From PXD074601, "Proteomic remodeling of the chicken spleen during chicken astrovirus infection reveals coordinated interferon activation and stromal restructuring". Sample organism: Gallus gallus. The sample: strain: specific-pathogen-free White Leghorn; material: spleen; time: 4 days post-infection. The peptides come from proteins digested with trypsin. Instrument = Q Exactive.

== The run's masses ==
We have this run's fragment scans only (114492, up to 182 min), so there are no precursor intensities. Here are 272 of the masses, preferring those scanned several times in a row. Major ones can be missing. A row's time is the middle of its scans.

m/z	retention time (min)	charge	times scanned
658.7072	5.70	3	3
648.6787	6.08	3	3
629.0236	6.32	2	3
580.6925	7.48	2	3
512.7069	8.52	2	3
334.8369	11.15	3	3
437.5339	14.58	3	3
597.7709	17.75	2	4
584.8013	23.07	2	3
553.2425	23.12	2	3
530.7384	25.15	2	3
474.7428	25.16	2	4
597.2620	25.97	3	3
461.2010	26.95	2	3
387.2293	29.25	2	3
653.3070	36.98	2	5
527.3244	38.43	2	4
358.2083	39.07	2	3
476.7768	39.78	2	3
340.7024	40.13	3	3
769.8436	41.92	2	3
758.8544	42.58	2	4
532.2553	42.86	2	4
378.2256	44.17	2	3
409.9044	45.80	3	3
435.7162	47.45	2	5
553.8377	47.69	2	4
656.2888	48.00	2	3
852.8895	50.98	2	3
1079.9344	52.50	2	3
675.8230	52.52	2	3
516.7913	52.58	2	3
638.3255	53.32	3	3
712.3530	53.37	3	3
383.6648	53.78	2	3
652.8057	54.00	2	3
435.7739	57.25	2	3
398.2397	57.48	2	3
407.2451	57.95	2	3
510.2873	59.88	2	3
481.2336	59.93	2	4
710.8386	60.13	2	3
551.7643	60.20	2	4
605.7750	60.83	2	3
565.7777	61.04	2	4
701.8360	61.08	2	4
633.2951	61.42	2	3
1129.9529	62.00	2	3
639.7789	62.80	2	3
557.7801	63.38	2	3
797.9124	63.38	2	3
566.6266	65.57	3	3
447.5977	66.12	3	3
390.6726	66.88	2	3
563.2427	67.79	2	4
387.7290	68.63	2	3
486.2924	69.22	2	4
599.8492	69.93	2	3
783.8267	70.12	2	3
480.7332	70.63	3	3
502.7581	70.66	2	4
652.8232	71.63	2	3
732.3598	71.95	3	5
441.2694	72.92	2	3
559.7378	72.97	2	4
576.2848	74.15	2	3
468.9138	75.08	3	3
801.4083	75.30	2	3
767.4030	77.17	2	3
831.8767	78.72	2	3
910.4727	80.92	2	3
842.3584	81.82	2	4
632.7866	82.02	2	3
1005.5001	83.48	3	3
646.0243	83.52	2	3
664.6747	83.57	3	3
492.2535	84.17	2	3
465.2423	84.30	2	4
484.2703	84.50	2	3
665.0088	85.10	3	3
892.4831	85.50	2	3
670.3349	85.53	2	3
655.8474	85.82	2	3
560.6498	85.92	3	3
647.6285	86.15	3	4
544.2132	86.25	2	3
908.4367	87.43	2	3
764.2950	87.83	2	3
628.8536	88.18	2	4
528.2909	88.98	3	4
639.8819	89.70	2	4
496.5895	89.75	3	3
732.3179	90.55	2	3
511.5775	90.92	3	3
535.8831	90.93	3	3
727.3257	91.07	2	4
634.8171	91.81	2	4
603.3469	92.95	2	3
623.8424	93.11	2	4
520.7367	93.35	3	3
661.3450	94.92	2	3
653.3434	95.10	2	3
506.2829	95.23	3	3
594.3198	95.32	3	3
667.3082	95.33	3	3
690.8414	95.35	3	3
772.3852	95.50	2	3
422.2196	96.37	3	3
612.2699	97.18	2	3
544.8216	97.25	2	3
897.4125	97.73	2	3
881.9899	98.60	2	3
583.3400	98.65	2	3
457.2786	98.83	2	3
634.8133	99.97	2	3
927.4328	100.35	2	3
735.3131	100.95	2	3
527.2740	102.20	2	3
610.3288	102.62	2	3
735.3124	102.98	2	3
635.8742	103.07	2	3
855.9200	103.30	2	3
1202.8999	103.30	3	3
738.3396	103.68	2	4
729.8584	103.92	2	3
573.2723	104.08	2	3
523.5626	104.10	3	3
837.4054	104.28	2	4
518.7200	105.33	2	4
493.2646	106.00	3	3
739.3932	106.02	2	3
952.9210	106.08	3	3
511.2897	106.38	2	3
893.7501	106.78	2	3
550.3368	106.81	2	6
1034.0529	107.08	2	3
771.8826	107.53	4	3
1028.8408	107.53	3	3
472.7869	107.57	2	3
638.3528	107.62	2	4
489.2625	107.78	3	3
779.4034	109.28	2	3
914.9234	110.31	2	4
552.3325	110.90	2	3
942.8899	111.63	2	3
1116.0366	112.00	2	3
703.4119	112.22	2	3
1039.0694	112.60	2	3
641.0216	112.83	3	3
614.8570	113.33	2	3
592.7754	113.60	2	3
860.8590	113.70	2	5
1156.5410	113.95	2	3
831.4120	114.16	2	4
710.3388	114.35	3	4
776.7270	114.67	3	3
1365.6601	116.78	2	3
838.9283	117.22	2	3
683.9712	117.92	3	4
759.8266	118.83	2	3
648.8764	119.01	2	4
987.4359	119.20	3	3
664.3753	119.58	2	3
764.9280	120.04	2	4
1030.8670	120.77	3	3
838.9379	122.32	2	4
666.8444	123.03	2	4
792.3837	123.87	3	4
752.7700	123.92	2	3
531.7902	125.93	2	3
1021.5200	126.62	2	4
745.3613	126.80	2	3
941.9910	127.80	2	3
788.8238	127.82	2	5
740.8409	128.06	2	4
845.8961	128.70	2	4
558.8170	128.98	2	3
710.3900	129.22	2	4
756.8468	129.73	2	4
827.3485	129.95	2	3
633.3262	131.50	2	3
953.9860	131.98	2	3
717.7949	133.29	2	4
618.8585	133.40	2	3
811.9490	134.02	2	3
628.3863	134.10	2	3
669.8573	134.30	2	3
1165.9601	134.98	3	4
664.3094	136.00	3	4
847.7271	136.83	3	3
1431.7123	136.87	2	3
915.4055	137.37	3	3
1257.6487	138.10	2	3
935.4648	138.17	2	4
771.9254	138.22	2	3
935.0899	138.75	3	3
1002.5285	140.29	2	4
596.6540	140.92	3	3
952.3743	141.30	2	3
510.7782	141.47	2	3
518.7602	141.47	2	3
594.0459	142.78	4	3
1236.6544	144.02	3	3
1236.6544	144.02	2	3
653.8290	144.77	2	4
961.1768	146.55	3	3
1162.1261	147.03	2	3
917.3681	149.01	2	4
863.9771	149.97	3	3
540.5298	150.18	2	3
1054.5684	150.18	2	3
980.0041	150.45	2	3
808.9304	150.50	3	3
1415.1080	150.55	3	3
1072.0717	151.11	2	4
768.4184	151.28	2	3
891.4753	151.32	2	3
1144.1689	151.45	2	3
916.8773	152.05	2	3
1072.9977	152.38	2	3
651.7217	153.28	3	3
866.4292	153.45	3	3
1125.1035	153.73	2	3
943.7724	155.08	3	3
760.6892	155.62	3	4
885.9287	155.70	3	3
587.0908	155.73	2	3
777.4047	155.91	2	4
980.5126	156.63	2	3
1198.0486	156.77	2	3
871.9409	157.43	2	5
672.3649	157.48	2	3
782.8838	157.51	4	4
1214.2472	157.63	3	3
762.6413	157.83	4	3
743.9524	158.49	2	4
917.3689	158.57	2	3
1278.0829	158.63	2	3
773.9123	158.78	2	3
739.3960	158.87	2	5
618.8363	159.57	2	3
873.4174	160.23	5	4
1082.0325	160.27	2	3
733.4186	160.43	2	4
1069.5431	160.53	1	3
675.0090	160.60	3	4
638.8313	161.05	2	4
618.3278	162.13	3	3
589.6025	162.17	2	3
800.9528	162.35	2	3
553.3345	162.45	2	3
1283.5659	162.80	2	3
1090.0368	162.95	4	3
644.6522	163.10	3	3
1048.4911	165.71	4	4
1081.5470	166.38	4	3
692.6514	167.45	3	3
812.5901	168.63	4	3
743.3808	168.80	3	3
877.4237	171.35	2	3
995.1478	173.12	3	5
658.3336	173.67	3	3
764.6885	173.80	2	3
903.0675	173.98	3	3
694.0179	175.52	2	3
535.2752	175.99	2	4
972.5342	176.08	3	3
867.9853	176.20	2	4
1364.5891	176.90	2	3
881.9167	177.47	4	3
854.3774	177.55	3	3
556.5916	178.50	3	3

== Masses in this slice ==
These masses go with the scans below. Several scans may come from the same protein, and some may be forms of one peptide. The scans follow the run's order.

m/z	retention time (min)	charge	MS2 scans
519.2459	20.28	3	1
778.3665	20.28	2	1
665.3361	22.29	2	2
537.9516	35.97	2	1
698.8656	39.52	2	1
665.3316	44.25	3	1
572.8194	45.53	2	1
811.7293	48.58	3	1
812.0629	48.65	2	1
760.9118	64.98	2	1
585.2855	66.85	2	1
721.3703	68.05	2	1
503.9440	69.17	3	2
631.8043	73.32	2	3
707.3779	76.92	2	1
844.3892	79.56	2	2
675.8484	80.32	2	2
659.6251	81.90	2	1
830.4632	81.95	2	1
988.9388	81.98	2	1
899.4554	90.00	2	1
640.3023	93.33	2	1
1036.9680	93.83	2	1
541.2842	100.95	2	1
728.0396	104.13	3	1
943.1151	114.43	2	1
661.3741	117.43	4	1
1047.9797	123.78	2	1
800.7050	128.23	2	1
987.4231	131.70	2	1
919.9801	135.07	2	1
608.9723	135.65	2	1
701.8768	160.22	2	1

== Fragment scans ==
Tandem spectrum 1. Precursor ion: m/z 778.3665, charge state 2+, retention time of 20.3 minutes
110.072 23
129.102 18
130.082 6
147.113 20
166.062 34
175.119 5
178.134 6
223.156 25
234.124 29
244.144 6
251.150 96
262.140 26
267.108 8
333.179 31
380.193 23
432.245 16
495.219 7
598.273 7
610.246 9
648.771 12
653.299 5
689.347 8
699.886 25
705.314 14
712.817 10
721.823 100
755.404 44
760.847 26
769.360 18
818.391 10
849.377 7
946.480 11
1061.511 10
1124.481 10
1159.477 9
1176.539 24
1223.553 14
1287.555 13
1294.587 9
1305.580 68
Candidates:
* LHEDDKEQEVADK [99%]
Peak identities: {"110.072": "imm(H)", "129.102": "y1-H2O", "147.113": "y1", "223.156": "a2", "251.150": "b2", "262.140": "y2", "267.108": "int. HE", "333.179": "y3", "380.193": "b3", "432.245": "y4", "495.219": "b4", "610.246": "b5", "653.299": "y11++", "689.347": "y6", "705.314": "b12++", "712.817": "y12-H2O++", "721.823": "y12++", "769.360": "precursor-H2O++", "818.391": "y7", "849.377": "b7-H2O", "946.480": "y8", "1061.511": "y9", "1124.481": "b9", "1176.539": "y10", "1223.553": "b10", "1294.587": "b11", "1305.580": "y11"}

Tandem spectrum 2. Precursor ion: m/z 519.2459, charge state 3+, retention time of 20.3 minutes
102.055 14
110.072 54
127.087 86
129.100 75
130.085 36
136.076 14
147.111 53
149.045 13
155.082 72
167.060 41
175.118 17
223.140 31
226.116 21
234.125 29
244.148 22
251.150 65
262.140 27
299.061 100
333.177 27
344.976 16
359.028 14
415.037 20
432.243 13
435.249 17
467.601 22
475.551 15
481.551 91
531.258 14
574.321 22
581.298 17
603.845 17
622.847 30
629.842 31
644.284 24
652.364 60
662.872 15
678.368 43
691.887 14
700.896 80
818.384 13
Same neutral mass as scan 1, at another charge and at about the same time. Recurring here: that scan's b2, y1, y2, y3, y4 and y7.
Candidates:
* LHEDDKEQEVADK [99%]
Peak identities: {"102.055": "imm(E)", "110.072": "imm(H)", "130.085": "y1-NH3", "147.111": "y1", "251.150": "b2", "262.140": "y2", "333.177": "y3", "432.243": "y4", "481.551": "y12+++", "531.258": "y9++", "644.284": "y11-H2O++", "818.384": "y7"}

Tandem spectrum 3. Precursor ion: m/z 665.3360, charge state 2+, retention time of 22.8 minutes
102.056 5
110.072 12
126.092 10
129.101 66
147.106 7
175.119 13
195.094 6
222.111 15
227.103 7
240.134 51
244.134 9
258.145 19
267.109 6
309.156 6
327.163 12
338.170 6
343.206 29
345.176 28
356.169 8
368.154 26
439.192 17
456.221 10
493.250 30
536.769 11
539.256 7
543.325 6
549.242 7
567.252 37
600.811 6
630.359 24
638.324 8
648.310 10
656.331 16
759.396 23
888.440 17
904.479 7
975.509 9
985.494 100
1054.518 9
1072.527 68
Candidates:
* EKSPEESTVPAR [99%]
Peak identities: {"102.056": "a1", "175.119": "y1", "227.103": "int. PE", "240.134": "b2-H2O", "258.145": "b2", "327.163": "b3-H2O", "343.206": "y3", "345.176": "b3", "493.250": "y9++", "536.769": "y10++", "543.325": "y5", "600.811": "y11++", "630.359": "y6", "656.331": "precursor-H2O++", "759.396": "y7", "888.440": "y8", "985.494": "y9", "1054.518": "y10-H2O", "1072.527": "y10"}

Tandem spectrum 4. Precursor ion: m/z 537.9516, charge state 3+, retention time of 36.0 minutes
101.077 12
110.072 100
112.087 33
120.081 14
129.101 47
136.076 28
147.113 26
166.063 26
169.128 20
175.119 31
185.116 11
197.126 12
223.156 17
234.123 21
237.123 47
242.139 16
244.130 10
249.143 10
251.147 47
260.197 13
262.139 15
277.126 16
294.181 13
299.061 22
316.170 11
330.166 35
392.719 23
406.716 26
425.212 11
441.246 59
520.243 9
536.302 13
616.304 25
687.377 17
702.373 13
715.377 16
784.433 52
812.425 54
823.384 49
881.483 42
Candidates:
* HTVSPHAPPGSPSLAR selected as M+1 [90%]
Peak identities: {"110.072": "imm(H)", "112.087": "imm(R-NH3)", "175.119": "y1", "330.166": "b6++", "392.719": "y8++", "425.212": "b4", "441.246": "y9++", "687.377": "y7", "784.433": "y8", "881.483": "y9"}

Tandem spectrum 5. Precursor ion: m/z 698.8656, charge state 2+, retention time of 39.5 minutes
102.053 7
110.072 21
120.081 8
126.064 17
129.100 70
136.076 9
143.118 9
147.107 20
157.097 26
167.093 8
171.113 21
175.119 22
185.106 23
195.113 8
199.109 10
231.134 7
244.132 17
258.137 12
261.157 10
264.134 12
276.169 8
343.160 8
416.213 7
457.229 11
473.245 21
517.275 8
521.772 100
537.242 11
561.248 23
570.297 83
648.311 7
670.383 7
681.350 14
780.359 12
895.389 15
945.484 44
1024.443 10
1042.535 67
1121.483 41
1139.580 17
Candidates:
* VASPPPTVMQQNK [99%]
Peak identities: {"143.118": "a2", "171.113": "b2", "195.113": "int. PP", "199.109": "int. PT", "244.132": "y2-NH3", "261.157": "y2", "473.245": "y8++", "517.275": "y4", "521.772": "y9++", "570.297": "y10++", "648.311": "y5", "945.484": "y8", "1042.535": "y9", "1139.580": "y10"}

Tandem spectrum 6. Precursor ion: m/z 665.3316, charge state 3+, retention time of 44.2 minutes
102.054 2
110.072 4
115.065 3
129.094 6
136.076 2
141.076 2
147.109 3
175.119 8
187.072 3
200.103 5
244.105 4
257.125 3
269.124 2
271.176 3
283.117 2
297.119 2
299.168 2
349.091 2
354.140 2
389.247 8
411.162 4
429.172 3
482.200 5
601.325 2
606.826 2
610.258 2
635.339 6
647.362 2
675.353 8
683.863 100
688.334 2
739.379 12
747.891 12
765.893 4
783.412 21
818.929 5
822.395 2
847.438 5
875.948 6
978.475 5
Candidates: no reliable match

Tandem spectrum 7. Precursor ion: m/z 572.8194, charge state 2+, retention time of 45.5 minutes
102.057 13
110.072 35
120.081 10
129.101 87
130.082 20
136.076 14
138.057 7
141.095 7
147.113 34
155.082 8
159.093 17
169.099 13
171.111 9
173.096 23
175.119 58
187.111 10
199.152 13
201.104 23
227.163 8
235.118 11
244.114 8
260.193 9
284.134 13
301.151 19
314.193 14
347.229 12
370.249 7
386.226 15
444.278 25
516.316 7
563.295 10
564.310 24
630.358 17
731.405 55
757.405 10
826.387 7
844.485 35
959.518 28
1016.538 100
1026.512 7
Candidates:
* KGDITNELVR [99%]
Peak identities: {"169.099": "b2-NH3", "175.119": "y1", "301.151": "b3", "370.249": "y3-NH3", "516.316": "y4", "564.310": "precursor-NH3++", "630.358": "y5", "731.405": "y6", "844.485": "y7", "959.518": "y8", "1016.538": "y9"}

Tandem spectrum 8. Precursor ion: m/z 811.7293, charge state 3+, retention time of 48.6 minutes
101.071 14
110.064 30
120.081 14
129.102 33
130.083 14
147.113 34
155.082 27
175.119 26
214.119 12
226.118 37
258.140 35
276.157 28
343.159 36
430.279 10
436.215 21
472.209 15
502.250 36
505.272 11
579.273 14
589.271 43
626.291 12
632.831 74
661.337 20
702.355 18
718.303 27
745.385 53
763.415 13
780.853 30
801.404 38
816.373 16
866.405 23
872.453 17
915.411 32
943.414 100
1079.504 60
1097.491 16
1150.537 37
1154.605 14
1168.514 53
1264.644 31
Candidates:
* TDRTDEPGAPGAPTGHAVLSPEEK selected as M+1 [90%]
Peak identities: {"129.102": "y1-H2O", "147.113": "y1", "155.082": "int. PG", "226.118": "int. PGA", "258.140": "y2-H2O", "276.157": "y2", "472.209": "b9++", "502.250": "y4", "505.272": "y9++", "632.831": "y12++", "702.355": "y6", "718.303": "b6", "745.385": "y15++", "780.853": "b16++", "816.373": "b17++", "915.411": "a9", "943.414": "b9", "1097.491": "b11", "1168.514": "b12", "1264.644": "y12"}

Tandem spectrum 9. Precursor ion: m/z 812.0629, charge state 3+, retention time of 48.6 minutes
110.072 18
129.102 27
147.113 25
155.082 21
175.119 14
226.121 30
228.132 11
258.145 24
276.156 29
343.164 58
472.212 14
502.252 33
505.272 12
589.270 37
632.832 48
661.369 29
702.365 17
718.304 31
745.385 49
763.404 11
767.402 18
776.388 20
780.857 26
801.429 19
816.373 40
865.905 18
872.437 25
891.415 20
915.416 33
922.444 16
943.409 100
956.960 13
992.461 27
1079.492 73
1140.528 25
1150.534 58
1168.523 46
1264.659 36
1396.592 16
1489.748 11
Candidates:
* TDRTDEPGAPGAPTGHAVLSPEEK selected as M+2 [90%]
Peak identities: {"110.072": "imm(H)", "129.102": "y1-H2O", "147.113": "y1", "155.082": "int. PG", "258.145": "y2-H2O", "276.156": "y2", "472.212": "b9++", "502.252": "y4", "505.272": "y9++", "632.832": "y12++", "702.365": "y6", "718.304": "b6", "745.385": "y15++", "780.857": "b16++", "801.429": "y7", "816.373": "b17++", "865.905": "b18++", "915.416": "a9", "922.444": "b19++", "943.409": "b9", "956.960": "b20-H2O++", "1079.492": "b11-H2O", "1140.528": "a12", "1150.534": "b12-H2O", "1168.523": "b12", "1264.659": "y12", "1489.748": "y15"}

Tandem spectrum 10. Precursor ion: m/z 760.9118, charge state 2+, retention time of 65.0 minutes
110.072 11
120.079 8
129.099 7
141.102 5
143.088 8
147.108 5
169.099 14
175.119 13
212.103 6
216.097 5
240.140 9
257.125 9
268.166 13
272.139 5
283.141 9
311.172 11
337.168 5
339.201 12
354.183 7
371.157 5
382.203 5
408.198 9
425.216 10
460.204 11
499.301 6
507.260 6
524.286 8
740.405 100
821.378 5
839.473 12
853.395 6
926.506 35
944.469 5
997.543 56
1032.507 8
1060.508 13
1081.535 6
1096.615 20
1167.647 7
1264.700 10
Candidates:
* AANPAVASVPGSPGLGR [99%]
Peak identities: {"141.102": "int. PA-CO", "169.099": "int. PA", "175.119": "y1", "212.103": "int. NP", "257.125": "b3", "268.166": "int. PAV", "283.141": "int. ANP", "339.201": "int. PAVA", "354.183": "b4", "425.216": "b5", "499.301": "y5", "507.260": "b6-NH3", "524.286": "b6", "740.405": "y8", "839.473": "y9", "926.506": "y10", "997.543": "y11", "1096.615": "y12", "1167.647": "y13", "1264.700": "y14"}

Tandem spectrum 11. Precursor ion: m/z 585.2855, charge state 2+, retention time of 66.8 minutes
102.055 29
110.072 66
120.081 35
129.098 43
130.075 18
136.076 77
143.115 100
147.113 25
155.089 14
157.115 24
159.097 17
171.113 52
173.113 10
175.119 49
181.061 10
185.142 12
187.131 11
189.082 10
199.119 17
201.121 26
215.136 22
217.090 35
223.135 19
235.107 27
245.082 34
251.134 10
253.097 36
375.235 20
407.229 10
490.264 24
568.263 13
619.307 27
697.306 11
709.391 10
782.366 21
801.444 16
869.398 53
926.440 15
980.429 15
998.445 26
Candidates:
* GLESYEDLSR selected as M+1 [90%]
Peak identities: {"102.055": "imm(E)", "136.076": "imm(Y)", "143.115": "a2", "171.113": "b2", "175.119": "y1", "375.235": "y3", "490.264": "y4", "619.307": "y5", "782.366": "y6", "869.398": "y7", "980.429": "y8-H2O", "998.445": "y8"}

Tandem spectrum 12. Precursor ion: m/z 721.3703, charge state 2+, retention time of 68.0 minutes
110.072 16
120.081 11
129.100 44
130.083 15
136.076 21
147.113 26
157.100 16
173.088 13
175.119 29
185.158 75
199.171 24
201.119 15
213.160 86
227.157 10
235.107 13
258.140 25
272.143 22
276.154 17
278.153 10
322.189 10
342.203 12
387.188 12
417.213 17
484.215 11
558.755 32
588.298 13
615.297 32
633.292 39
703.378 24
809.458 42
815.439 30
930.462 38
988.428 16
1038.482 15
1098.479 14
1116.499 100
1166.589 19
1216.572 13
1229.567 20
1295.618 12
Candidates:
* LVIPDRDPMEEK [90%]
Peak identities: {"147.113": "y1", "213.160": "b2", "276.154": "y2", "387.188": "y3-H2O", "484.215": "int. PDRD", "558.755": "y9++", "615.297": "y10++", "633.292": "y5", "809.458": "b7", "1098.479": "y9-H2O", "1116.499": "y9", "1166.589": "b10", "1295.618": "b11"}

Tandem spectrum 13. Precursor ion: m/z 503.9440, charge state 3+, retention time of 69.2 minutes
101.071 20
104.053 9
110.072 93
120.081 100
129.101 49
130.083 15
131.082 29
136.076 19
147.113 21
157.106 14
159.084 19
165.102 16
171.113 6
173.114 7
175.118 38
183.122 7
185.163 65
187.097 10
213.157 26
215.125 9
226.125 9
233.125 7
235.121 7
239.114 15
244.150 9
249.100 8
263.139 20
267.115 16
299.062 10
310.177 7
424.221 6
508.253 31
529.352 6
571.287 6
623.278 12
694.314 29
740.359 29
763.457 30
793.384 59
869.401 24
Candidates:
* FQIDDKPHLQIR [90%]
Peak identities: {"101.071": "imm(Q)", "110.072": "imm(H)", "120.081": "imm(F)", "175.118": "y1", "529.352": "y4", "763.457": "y6"}
Probable second peptide in the scan: VIVADFGER/2 at m/z 503.27, with y4 508.253, y5 623.278, y6 694.314, y7 793.384

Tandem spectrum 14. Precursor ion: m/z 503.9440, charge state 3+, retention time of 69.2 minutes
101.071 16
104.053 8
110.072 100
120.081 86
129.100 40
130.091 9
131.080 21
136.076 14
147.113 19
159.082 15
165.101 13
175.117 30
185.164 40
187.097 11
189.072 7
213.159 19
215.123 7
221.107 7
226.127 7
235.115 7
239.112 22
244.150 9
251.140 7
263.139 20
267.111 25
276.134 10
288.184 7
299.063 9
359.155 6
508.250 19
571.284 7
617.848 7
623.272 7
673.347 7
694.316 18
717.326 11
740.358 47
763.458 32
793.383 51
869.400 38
Candidates:
* FQIDDKPHLQIR [90%]
Peak identities: {"101.071": "imm(Q)", "110.072": "imm(H)", "120.081": "imm(F)", "175.117": "y1", "276.134": "b2", "359.155": "int. DDK", "617.848": "y10++", "763.458": "y6"}

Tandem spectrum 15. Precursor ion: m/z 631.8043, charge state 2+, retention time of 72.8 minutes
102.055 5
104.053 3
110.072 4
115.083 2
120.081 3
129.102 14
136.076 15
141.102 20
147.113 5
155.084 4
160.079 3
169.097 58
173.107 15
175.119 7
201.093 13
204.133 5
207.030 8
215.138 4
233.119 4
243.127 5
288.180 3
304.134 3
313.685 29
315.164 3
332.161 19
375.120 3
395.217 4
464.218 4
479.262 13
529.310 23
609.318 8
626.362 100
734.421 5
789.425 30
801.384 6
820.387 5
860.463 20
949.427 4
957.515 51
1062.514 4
Candidates:
* AELENELMEGK [90%]
Peak identities: {"102.055": "imm(E)", "104.053": "imm(M)", "129.102": "y1-H2O", "147.113": "y1", "204.133": "y2", "315.164": "y3-H2O", "464.218": "y4", "820.387": "y7", "949.427": "y8", "1062.514": "y9"}

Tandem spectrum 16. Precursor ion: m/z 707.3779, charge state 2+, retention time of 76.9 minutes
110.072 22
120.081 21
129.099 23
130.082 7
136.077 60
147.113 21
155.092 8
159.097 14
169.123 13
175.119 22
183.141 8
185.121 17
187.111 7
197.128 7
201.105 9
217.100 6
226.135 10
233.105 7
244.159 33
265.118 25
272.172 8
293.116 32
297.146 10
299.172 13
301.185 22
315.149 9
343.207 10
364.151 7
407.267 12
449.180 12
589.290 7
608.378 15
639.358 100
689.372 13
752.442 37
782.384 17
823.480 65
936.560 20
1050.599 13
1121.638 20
Candidates:
* YEANLALPQAPAR [99%]
Peak identities: {"136.077": "imm(Y)", "175.119": "y1", "265.118": "a2", "293.116": "b2", "299.172": "int. ANL", "343.207": "y3", "364.151": "b3", "639.358": "y6", "752.442": "y7", "823.480": "y8", "936.560": "y9", "1050.599": "y10", "1121.638": "y11"}

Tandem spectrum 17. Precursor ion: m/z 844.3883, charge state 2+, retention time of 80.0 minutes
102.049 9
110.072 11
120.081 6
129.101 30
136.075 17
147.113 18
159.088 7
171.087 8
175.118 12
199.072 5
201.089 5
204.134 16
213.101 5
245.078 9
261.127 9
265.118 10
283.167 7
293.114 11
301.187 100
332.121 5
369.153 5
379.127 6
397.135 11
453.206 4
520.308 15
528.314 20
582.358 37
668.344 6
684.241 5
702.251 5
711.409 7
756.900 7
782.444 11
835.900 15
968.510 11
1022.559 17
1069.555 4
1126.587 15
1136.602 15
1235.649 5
Candidates:
* EDSTEGTWAEPALPGK [90%]
Peak identities: {"129.101": "y1-H2O", "147.113": "y1", "201.089": "int. AE", "204.134": "y2", "245.078": "b2", "301.187": "y3", "582.358": "y6", "702.251": "b7-H2O", "711.409": "y7", "782.444": "y8", "968.510": "y9", "1069.555": "y10", "1126.587": "y11"}

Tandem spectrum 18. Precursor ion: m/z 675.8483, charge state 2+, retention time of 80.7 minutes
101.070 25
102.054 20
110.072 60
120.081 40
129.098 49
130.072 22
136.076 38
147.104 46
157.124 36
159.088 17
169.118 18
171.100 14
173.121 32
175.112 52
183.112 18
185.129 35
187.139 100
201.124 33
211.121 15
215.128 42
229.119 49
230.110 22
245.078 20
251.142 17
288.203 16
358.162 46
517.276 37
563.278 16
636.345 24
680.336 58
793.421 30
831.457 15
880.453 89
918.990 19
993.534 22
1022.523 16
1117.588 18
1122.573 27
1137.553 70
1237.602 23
Candidates:
* IDELSLYSSPAR [99%]
Peak identities: {"102.054": "imm(E)", "136.076": "imm(Y)", "201.124": "a2", "229.119": "b2", "358.162": "b3", "517.276": "y5", "680.336": "y6", "793.421": "y7", "880.453": "y8", "993.534": "y9", "1122.573": "y10", "1237.602": "y11"}

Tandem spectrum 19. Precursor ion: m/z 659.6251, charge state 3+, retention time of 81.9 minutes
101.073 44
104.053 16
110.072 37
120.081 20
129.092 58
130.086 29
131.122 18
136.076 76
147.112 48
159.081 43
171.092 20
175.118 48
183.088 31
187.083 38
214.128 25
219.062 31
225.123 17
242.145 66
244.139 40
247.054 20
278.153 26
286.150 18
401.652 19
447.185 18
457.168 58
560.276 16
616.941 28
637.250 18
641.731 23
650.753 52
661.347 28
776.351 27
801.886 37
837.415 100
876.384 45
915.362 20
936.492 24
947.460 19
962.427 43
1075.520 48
Candidates:
* GAPC[+45.9877]SDAAGHQVPYGEIMK [90%]
Peak identities: {"101.073": "a2", "104.053": "imm(M)", "110.072": "imm(H)", "130.086": "y1-NH3", "136.076": "imm(Y)", "147.112": "y1", "278.153": "y2", "447.185": "int. PYGE", "457.168": "b10++", "560.276": "y5-NH3", "616.941": "y17+++", "801.886": "y15++", "837.415": "y7", "876.384": "y16++", "936.492": "y8"}

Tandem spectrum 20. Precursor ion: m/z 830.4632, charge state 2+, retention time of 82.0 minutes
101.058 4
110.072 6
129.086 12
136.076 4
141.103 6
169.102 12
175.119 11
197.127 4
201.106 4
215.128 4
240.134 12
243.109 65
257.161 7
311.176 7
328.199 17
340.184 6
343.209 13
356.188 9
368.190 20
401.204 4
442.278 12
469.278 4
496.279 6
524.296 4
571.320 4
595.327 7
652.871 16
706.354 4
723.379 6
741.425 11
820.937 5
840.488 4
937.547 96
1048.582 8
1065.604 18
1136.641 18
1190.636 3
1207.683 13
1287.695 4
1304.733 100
Candidates:
* AGNLPAAQPVGLEVPAR [99%]
Peak identities: {"175.119": "y1", "197.127": "int. PV", "240.134": "int. PAA", "243.109": "b3", "343.209": "y3", "368.190": "int. PAAQ", "442.278": "y4", "469.278": "y9++", "496.279": "int. PVGLE", "571.320": "y5", "652.871": "y13++", "706.354": "b8-NH3", "723.379": "b8", "741.425": "y7", "840.488": "y8", "937.547": "y9", "1048.582": "y10-NH3", "1065.604": "y10", "1136.641": "y11", "1207.683": "y12", "1287.695": "y13-NH3", "1304.733": "y13"}

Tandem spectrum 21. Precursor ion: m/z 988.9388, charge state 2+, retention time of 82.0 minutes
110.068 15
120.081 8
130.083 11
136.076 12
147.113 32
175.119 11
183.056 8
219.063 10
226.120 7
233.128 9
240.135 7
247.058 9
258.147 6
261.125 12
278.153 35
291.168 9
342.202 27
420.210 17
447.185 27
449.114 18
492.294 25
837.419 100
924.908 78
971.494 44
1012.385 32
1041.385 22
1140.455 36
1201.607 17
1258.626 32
The same neutral mass as scan 19, in a different charge state and at about the same time. The peaks in common include scan 19's y1, y2 and y7.
Candidates:
* GAPC[+45.9877]SDAAGHQVPYGEIMK [90%]
Peak identities: {"136.076": "imm(Y)", "147.113": "y1", "219.063": "int. PC[+45.9877]-CO", "226.120": "b3", "247.058": "int. PC[+45.9877]", "261.125": "y2-NH3", "278.153": "y2", "447.185": "int. PYGE", "449.114": "int. PC[+45.9877]SD", "837.419": "y7", "924.908": "y17++", "1041.385": "b11", "1140.455": "b12", "1201.607": "y10", "1258.626": "y11"}

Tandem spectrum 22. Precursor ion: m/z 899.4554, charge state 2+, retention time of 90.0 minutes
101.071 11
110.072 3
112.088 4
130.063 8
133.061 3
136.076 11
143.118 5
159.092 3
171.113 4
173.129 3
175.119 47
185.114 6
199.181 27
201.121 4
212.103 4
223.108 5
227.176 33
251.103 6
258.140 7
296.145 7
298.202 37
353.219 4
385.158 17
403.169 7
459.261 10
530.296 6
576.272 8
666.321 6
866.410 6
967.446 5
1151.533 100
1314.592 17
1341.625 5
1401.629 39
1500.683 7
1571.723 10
Candidates:
* IIAVSYPSTAEEQSFR [99%]
Peak identities: {"101.071": "imm(Q)", "112.088": "imm(R-NH3)", "136.076": "imm(Y)", "143.118": "int. AV-CO", "171.113": "int. AV", "175.119": "y1", "199.181": "a2", "223.108": "int. SY-CO", "227.176": "b2", "251.103": "int. SY", "576.272": "y10++", "666.321": "y5", "866.410": "y7", "967.446": "y8", "1151.533": "y10", "1314.592": "y11", "1401.629": "y12", "1500.683": "y13", "1571.723": "y14"}

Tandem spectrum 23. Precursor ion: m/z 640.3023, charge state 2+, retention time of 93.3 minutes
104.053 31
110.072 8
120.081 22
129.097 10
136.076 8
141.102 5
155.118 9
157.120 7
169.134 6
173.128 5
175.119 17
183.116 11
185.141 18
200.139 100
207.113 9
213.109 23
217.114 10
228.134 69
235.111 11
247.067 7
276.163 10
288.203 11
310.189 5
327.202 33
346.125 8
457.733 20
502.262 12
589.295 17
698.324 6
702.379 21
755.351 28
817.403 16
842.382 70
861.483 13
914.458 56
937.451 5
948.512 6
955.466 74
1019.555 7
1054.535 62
Candidates:
* FSMPDISPETR [99%]
Peak identities: {"104.053": "imm(M)", "120.081": "imm(F)", "175.119": "y1", "207.113": "a2", "235.111": "b2", "276.163": "y2", "457.733": "y8++", "502.262": "y4", "589.295": "y5", "702.379": "y6", "817.403": "y7", "914.458": "y8"}

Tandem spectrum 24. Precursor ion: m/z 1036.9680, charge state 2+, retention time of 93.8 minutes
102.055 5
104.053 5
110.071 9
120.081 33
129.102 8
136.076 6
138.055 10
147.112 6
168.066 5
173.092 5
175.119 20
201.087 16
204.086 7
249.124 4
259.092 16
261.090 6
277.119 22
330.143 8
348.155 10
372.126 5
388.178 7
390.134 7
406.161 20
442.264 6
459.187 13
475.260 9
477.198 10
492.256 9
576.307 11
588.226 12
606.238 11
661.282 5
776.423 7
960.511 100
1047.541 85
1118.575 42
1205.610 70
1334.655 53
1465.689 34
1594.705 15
Candidates:
* EAFEEMESASPSSLTSGGVR selected as M+2 [99%]
Peak identities: {"102.055": "a1", "104.053": "imm(M)", "120.081": "imm(F)", "173.092": "a2", "175.119": "y1", "201.087": "b2", "249.124": "int. FE-CO", "259.092": "int. EE", "261.090": "int. EM", "277.119": "int. FE", "330.143": "b3-H2O", "348.155": "b3", "390.134": "int. EEM", "406.161": "int. FEE", "459.187": "b4-H2O", "475.260": "y5", "477.198": "b4", "576.307": "y6", "588.226": "b5-H2O", "606.238": "b5", "776.423": "y8", "960.511": "y10", "1047.541": "y11", "1118.575": "y12", "1205.610": "y13", "1334.655": "y14", "1465.689": "y15"}

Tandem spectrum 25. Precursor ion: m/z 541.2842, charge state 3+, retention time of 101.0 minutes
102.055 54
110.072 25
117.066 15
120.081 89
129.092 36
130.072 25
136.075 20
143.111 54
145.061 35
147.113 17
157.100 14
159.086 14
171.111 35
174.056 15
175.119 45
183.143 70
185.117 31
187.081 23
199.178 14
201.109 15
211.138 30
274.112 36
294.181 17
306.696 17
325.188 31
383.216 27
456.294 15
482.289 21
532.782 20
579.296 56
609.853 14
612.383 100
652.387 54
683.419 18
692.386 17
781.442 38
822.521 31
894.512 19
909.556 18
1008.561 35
Candidates:
* SGEEPLNLEGLVAHR selected as M+1 [99%]
Peak identities: {"102.055": "imm(E)", "110.072": "imm(H)", "117.066": "a2", "145.061": "b2", "175.119": "y1", "325.188": "int. PLN", "383.216": "y3", "482.289": "y4", "609.853": "y11++", "652.387": "y6", "781.442": "y7", "894.512": "y8", "1008.561": "y9"}

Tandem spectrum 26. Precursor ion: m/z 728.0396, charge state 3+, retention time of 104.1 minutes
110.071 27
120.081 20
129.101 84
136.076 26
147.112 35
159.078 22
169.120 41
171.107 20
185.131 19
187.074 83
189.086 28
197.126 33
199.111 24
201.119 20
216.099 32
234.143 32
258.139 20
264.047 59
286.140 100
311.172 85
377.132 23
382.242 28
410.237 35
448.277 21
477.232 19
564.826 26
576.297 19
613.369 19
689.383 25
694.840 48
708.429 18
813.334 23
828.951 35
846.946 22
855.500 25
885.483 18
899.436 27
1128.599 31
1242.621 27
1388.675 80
Candidates:
* C[+45.9877]NILHADIKPDNILVNESK [99%]
Peak identities: {"110.071": "imm(H)", "129.101": "y1-H2O", "147.112": "y1", "234.143": "y2", "264.047": "b2", "377.132": "b3", "477.232": "y4", "576.297": "y5", "689.383": "y6", "813.334": "b7", "846.946": "y15++", "1128.599": "y10"}

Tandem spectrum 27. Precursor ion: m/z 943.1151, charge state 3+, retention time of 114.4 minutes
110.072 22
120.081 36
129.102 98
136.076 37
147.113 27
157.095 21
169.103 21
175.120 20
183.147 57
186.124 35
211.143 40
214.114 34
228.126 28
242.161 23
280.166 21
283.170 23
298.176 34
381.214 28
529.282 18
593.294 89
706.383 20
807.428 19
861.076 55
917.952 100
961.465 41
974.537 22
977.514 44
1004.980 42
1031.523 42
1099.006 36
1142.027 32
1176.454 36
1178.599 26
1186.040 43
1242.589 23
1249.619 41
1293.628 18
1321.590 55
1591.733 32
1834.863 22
Candidates:
* ASSPLSSGMSSPSSGSAVAFSHTLPDFSK selected as M+1 [99%]
Peak identities: {"110.072": "imm(H)", "120.081": "imm(F)", "129.102": "y1-H2O", "147.113": "y1", "183.147": "int. PL-CO", "211.143": "int. PL", "280.166": "int. SPL-H2O", "298.176": "int. SPL", "381.214": "y3", "593.294": "y5", "706.383": "y6", "807.428": "y7", "861.076": "y26+++", "917.952": "y18++", "961.465": "y19++", "1004.980": "y20++", "1031.523": "y9", "1099.006": "y22++", "1178.599": "y10", "1186.040": "y24++", "1242.589": "y25++", "1249.619": "y11", "1834.863": "y18"}

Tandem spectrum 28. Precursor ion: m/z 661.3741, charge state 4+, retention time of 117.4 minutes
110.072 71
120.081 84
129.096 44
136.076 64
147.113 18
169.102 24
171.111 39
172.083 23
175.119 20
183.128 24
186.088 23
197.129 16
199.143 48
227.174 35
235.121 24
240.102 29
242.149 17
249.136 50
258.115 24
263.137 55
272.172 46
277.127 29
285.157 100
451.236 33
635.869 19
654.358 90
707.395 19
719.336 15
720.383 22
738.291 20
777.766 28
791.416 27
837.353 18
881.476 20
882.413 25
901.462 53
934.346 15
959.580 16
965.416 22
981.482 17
Candidates:
* TPLSALGLKPHNPADILLHPVGEPR [90%]
Peak identities: {"110.072": "imm(H)", "171.111": "a2", "175.119": "y1", "242.149": "int. ALG", "272.172": "y2", "654.358": "y6", "707.395": "y13++", "777.766": "y22+++", "791.416": "y7", "881.476": "y16++"}

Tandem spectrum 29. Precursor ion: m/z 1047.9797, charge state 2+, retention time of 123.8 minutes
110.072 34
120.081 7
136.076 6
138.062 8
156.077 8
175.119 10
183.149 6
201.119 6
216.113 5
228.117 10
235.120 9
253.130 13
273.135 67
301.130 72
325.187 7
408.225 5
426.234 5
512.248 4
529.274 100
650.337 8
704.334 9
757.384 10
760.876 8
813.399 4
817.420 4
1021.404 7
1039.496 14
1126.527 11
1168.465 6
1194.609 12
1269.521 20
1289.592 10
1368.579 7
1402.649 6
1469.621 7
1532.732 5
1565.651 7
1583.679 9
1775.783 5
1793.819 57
Candidates:
* HYPLNTVTFC[+45.9877]DLDPQER selected as M+1 [99%]
Peak identities: {"110.072": "imm(H)", "120.081": "imm(F)", "136.076": "imm(Y)", "175.119": "y1", "273.135": "a2", "301.130": "b2", "325.187": "int. PLN", "426.234": "int. PLNT", "512.248": "y4-NH3", "529.274": "y4", "757.384": "y6", "1021.404": "y8", "1168.465": "y9", "1269.521": "y10", "1368.579": "y11", "1469.621": "y12", "1565.651": "b13", "1583.679": "y13", "1775.783": "y15-H2O", "1793.819": "y15"}

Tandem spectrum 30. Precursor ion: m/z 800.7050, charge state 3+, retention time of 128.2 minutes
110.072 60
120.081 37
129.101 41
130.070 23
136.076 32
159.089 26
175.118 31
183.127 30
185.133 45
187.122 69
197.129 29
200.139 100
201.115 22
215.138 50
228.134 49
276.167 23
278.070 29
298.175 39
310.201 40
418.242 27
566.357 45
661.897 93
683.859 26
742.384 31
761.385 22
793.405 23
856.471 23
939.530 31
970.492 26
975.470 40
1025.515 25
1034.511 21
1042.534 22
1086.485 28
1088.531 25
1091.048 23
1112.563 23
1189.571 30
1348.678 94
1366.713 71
Candidates:
* NIC[+45.9877]WGTDSKPLYDVVEDGSVR selected as M+1 [85%]
Peak identities: {"136.076": "imm(Y)", "159.089": "imm(W)", "175.118": "y1", "200.139": "a2", "228.134": "b2", "418.242": "y4", "761.385": "y7", "975.470": "y9", "1086.485": "y19++", "1348.678": "y12"}

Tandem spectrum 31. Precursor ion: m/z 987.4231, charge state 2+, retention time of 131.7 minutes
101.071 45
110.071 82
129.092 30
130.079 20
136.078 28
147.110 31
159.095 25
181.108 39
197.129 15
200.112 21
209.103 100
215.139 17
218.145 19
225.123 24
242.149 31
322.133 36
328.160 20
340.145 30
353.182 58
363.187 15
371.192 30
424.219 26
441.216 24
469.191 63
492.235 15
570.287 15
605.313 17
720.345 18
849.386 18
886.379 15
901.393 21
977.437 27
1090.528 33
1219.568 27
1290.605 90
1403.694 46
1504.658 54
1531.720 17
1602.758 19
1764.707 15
Candidates:
* HAMEPYTAWC[+45.9877]QDLYAK selected as M+1 [90%]
Peak identities: {"101.071": "imm(Q)", "110.071": "imm(H)", "136.078": "imm(Y)", "147.110": "y1", "181.108": "a2", "209.103": "b2", "322.133": "b3-H2O", "340.145": "b3", "469.191": "b4", "886.379": "y7", "901.393": "b8", "1504.658": "y12"}

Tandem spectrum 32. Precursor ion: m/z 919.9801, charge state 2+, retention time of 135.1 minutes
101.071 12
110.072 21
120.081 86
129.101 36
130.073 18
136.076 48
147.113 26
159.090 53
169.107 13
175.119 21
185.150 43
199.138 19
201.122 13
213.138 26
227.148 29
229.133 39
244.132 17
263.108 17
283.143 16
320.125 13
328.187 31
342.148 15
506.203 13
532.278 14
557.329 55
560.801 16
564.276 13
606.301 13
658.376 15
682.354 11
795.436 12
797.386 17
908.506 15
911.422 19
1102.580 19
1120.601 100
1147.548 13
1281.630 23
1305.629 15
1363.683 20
Candidates:
* VLDFGWPDLHTPALEK selected as M+1 [99%]
Peak identities: {"110.072": "imm(H)", "120.081": "imm(F)", "129.101": "y1-H2O", "147.113": "y1", "159.090": "imm(W)", "320.125": "int. DFG", "328.187": "b3", "506.203": "int. DFGW", "532.278": "b5", "557.329": "y5", "560.801": "y10++", "564.276": "int. PDLHT", "658.376": "y6", "682.354": "y12++", "795.436": "y7", "1102.580": "y10-H2O", "1120.601": "y10", "1281.630": "b11"}

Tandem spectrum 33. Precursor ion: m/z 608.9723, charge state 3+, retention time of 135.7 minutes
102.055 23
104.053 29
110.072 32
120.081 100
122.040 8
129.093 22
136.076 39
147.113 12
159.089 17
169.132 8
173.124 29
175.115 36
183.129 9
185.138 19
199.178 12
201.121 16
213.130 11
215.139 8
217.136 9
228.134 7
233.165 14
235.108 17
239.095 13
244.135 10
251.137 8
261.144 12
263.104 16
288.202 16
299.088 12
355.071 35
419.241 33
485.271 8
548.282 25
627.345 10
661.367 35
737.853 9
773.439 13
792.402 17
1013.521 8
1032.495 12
Candidates:
* KENIAAFEEMIEPFR selected as M+1 [90%]
Peak identities: {"102.055": "imm(E)", "104.053": "imm(M)", "120.081": "imm(F)", "419.241": "y3", "485.271": "b4", "548.282": "y4", "627.345": "b6", "661.367": "y5", "792.402": "y6", "1032.495": "b9"}

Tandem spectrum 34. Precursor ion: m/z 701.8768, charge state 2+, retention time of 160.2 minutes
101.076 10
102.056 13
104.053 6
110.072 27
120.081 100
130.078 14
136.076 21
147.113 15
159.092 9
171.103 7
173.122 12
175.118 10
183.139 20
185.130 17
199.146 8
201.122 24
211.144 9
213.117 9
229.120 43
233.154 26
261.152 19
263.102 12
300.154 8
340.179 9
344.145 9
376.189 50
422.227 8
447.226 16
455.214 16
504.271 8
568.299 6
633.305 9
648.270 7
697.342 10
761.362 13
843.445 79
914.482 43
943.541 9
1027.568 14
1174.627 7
Candidates:
* IDFLAPLEDLEK [99%]
Peak identities: {"102.056": "imm(E)", "120.081": "imm(F)", "147.113": "y1", "185.130": "int. LA", "201.122": "a2", "211.144": "int. PL", "229.120": "b2", "263.102": "int. DF", "376.189": "b3", "422.227": "y7++", "447.226": "int. DFLA", "455.214": "int. PLED", "504.271": "y4", "568.299": "int. PLEDL", "633.305": "y5", "697.342": "int. PLEDLE", "843.445": "y7", "914.482": "y8", "1027.568": "y9", "1174.627": "y10"}

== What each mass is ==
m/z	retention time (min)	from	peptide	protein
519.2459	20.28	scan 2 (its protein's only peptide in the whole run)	LHEDDKEQEVADK	SLC12A2 (rests on one peptide)
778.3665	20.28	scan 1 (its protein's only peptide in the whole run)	LHEDDKEQEVADK	SLC12A2 (rests on one peptide)
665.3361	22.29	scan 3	EKSPEESTVPAR	TNS1
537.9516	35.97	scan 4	HTVSPHAPPGSPSLAR selected as M+1	TNS1
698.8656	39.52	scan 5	VASPPPTVMQQNK	TNS1
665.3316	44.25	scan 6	no label	-
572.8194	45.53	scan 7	KGDITNELVR	TNS1
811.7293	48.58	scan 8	TDRTDEPGAPGAPTGHAVLSPEEK selected as M+1	TNS1
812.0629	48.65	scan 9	TDRTDEPGAPGAPTGHAVLSPEEK selected as M+2	TNS1
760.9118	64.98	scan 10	AANPAVASVPGSPGLGR	TNS1
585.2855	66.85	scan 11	GLESYEDLSR selected as M+1	TNS1
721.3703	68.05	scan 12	LVIPDRDPMEEK	TNS1
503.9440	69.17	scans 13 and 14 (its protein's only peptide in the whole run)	FQIDDKPHLQIR	MRPS30 (rests on one peptide)
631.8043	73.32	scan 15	AELENELMEGK	PRPF4B
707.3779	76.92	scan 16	YEANLALPQAPAR	TNS1
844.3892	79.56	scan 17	EDSTEGTWAEPALPGK	TNS1
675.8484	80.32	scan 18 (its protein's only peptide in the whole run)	IDELSLYSSPAR	APOO (rests on one peptide)
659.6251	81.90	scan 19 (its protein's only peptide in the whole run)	GAPC[+45.9877]SDAAGHQVPYGEIMK	CTBS (rests on one peptide)
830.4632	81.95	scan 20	AGNLPAAQPVGLEVPAR	TNS1
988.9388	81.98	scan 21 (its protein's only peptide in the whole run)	GAPC[+45.9877]SDAAGHQVPYGEIMK	CTBS (rests on one peptide)
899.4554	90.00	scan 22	IIAVSYPSTAEEQSFR	TNS1
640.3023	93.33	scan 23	FSMPDISPETR	TNS1
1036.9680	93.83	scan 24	EAFEEMESASPSSLTSGGVR selected as M+2	TNS1
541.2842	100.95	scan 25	SGEEPLNLEGLVAHR selected as M+1	TNS1
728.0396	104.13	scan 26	C[+45.9877]NILHADIKPDNILVNESK	PRPF4B
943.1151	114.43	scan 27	ASSPLSSGMSSPSSGSAVAFSHTLPDFSK selected as M+1	TNS1
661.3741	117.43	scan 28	TPLSALGLKPHNPADILLHPVGEPR	a variant or close relative of TNS1
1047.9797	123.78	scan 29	HYPLNTVTFC[+45.9877]DLDPQER selected as M+1	TNS1
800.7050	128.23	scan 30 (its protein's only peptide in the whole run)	NIC[+45.9877]WGTDSKPLYDVVEDGSVR selected as M+1	MRPS30 (rests on one peptide)
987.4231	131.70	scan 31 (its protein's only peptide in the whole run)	HAMEPYTAWC[+45.9877]QDLYAK selected as M+1	APOO (rests on one peptide)
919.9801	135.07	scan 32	VLDFGWPDLHTPALEK selected as M+1	TNS1
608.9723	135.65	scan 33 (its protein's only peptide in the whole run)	KENIAAFEEMIEPFR selected as M+1	SLC12A2 (rests on one peptide)
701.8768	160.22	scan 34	IDFLAPLEDLEK	PRPF4B

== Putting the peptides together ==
- Scans 1, 2 and 33: 2 peptides of Solute carrier family 12 member 2 (SLC12A2, F1NR57). These scans cover residues 1036-1063 of its 1150 residues.
- Scans 3, 4, 5, 7, 8, 9, 10, 11, 12, 16, 17, 20, 22, 23, 24, 25, 27, 28, 29 and 32: 19 peptides of Tensin-1 (TNS1, Q04205) or of its close relatives.
- Scans 13, 14 and 30: 2 peptides of Mitochondrial ribosomal protein S30 (MRPS30, A0A8V0Y9J9). These scans cover residues 265-276 and 424-444 of its 465 residues.
- Scans 15, 26 and 34: 3 peptides of Serine/threonine-protein kinase PRP4 homolog (PRPF4B, A0A8V0Y457). These scans cover residues 100-111, 118-128 and 805-823 of its 1003 residues.
- Scans 18 and 31: 2 peptides of MICOS complex subunit (APOO, A0A8V0XJD6). These scans cover residues 58-69 and 90-105 of its 239 residues.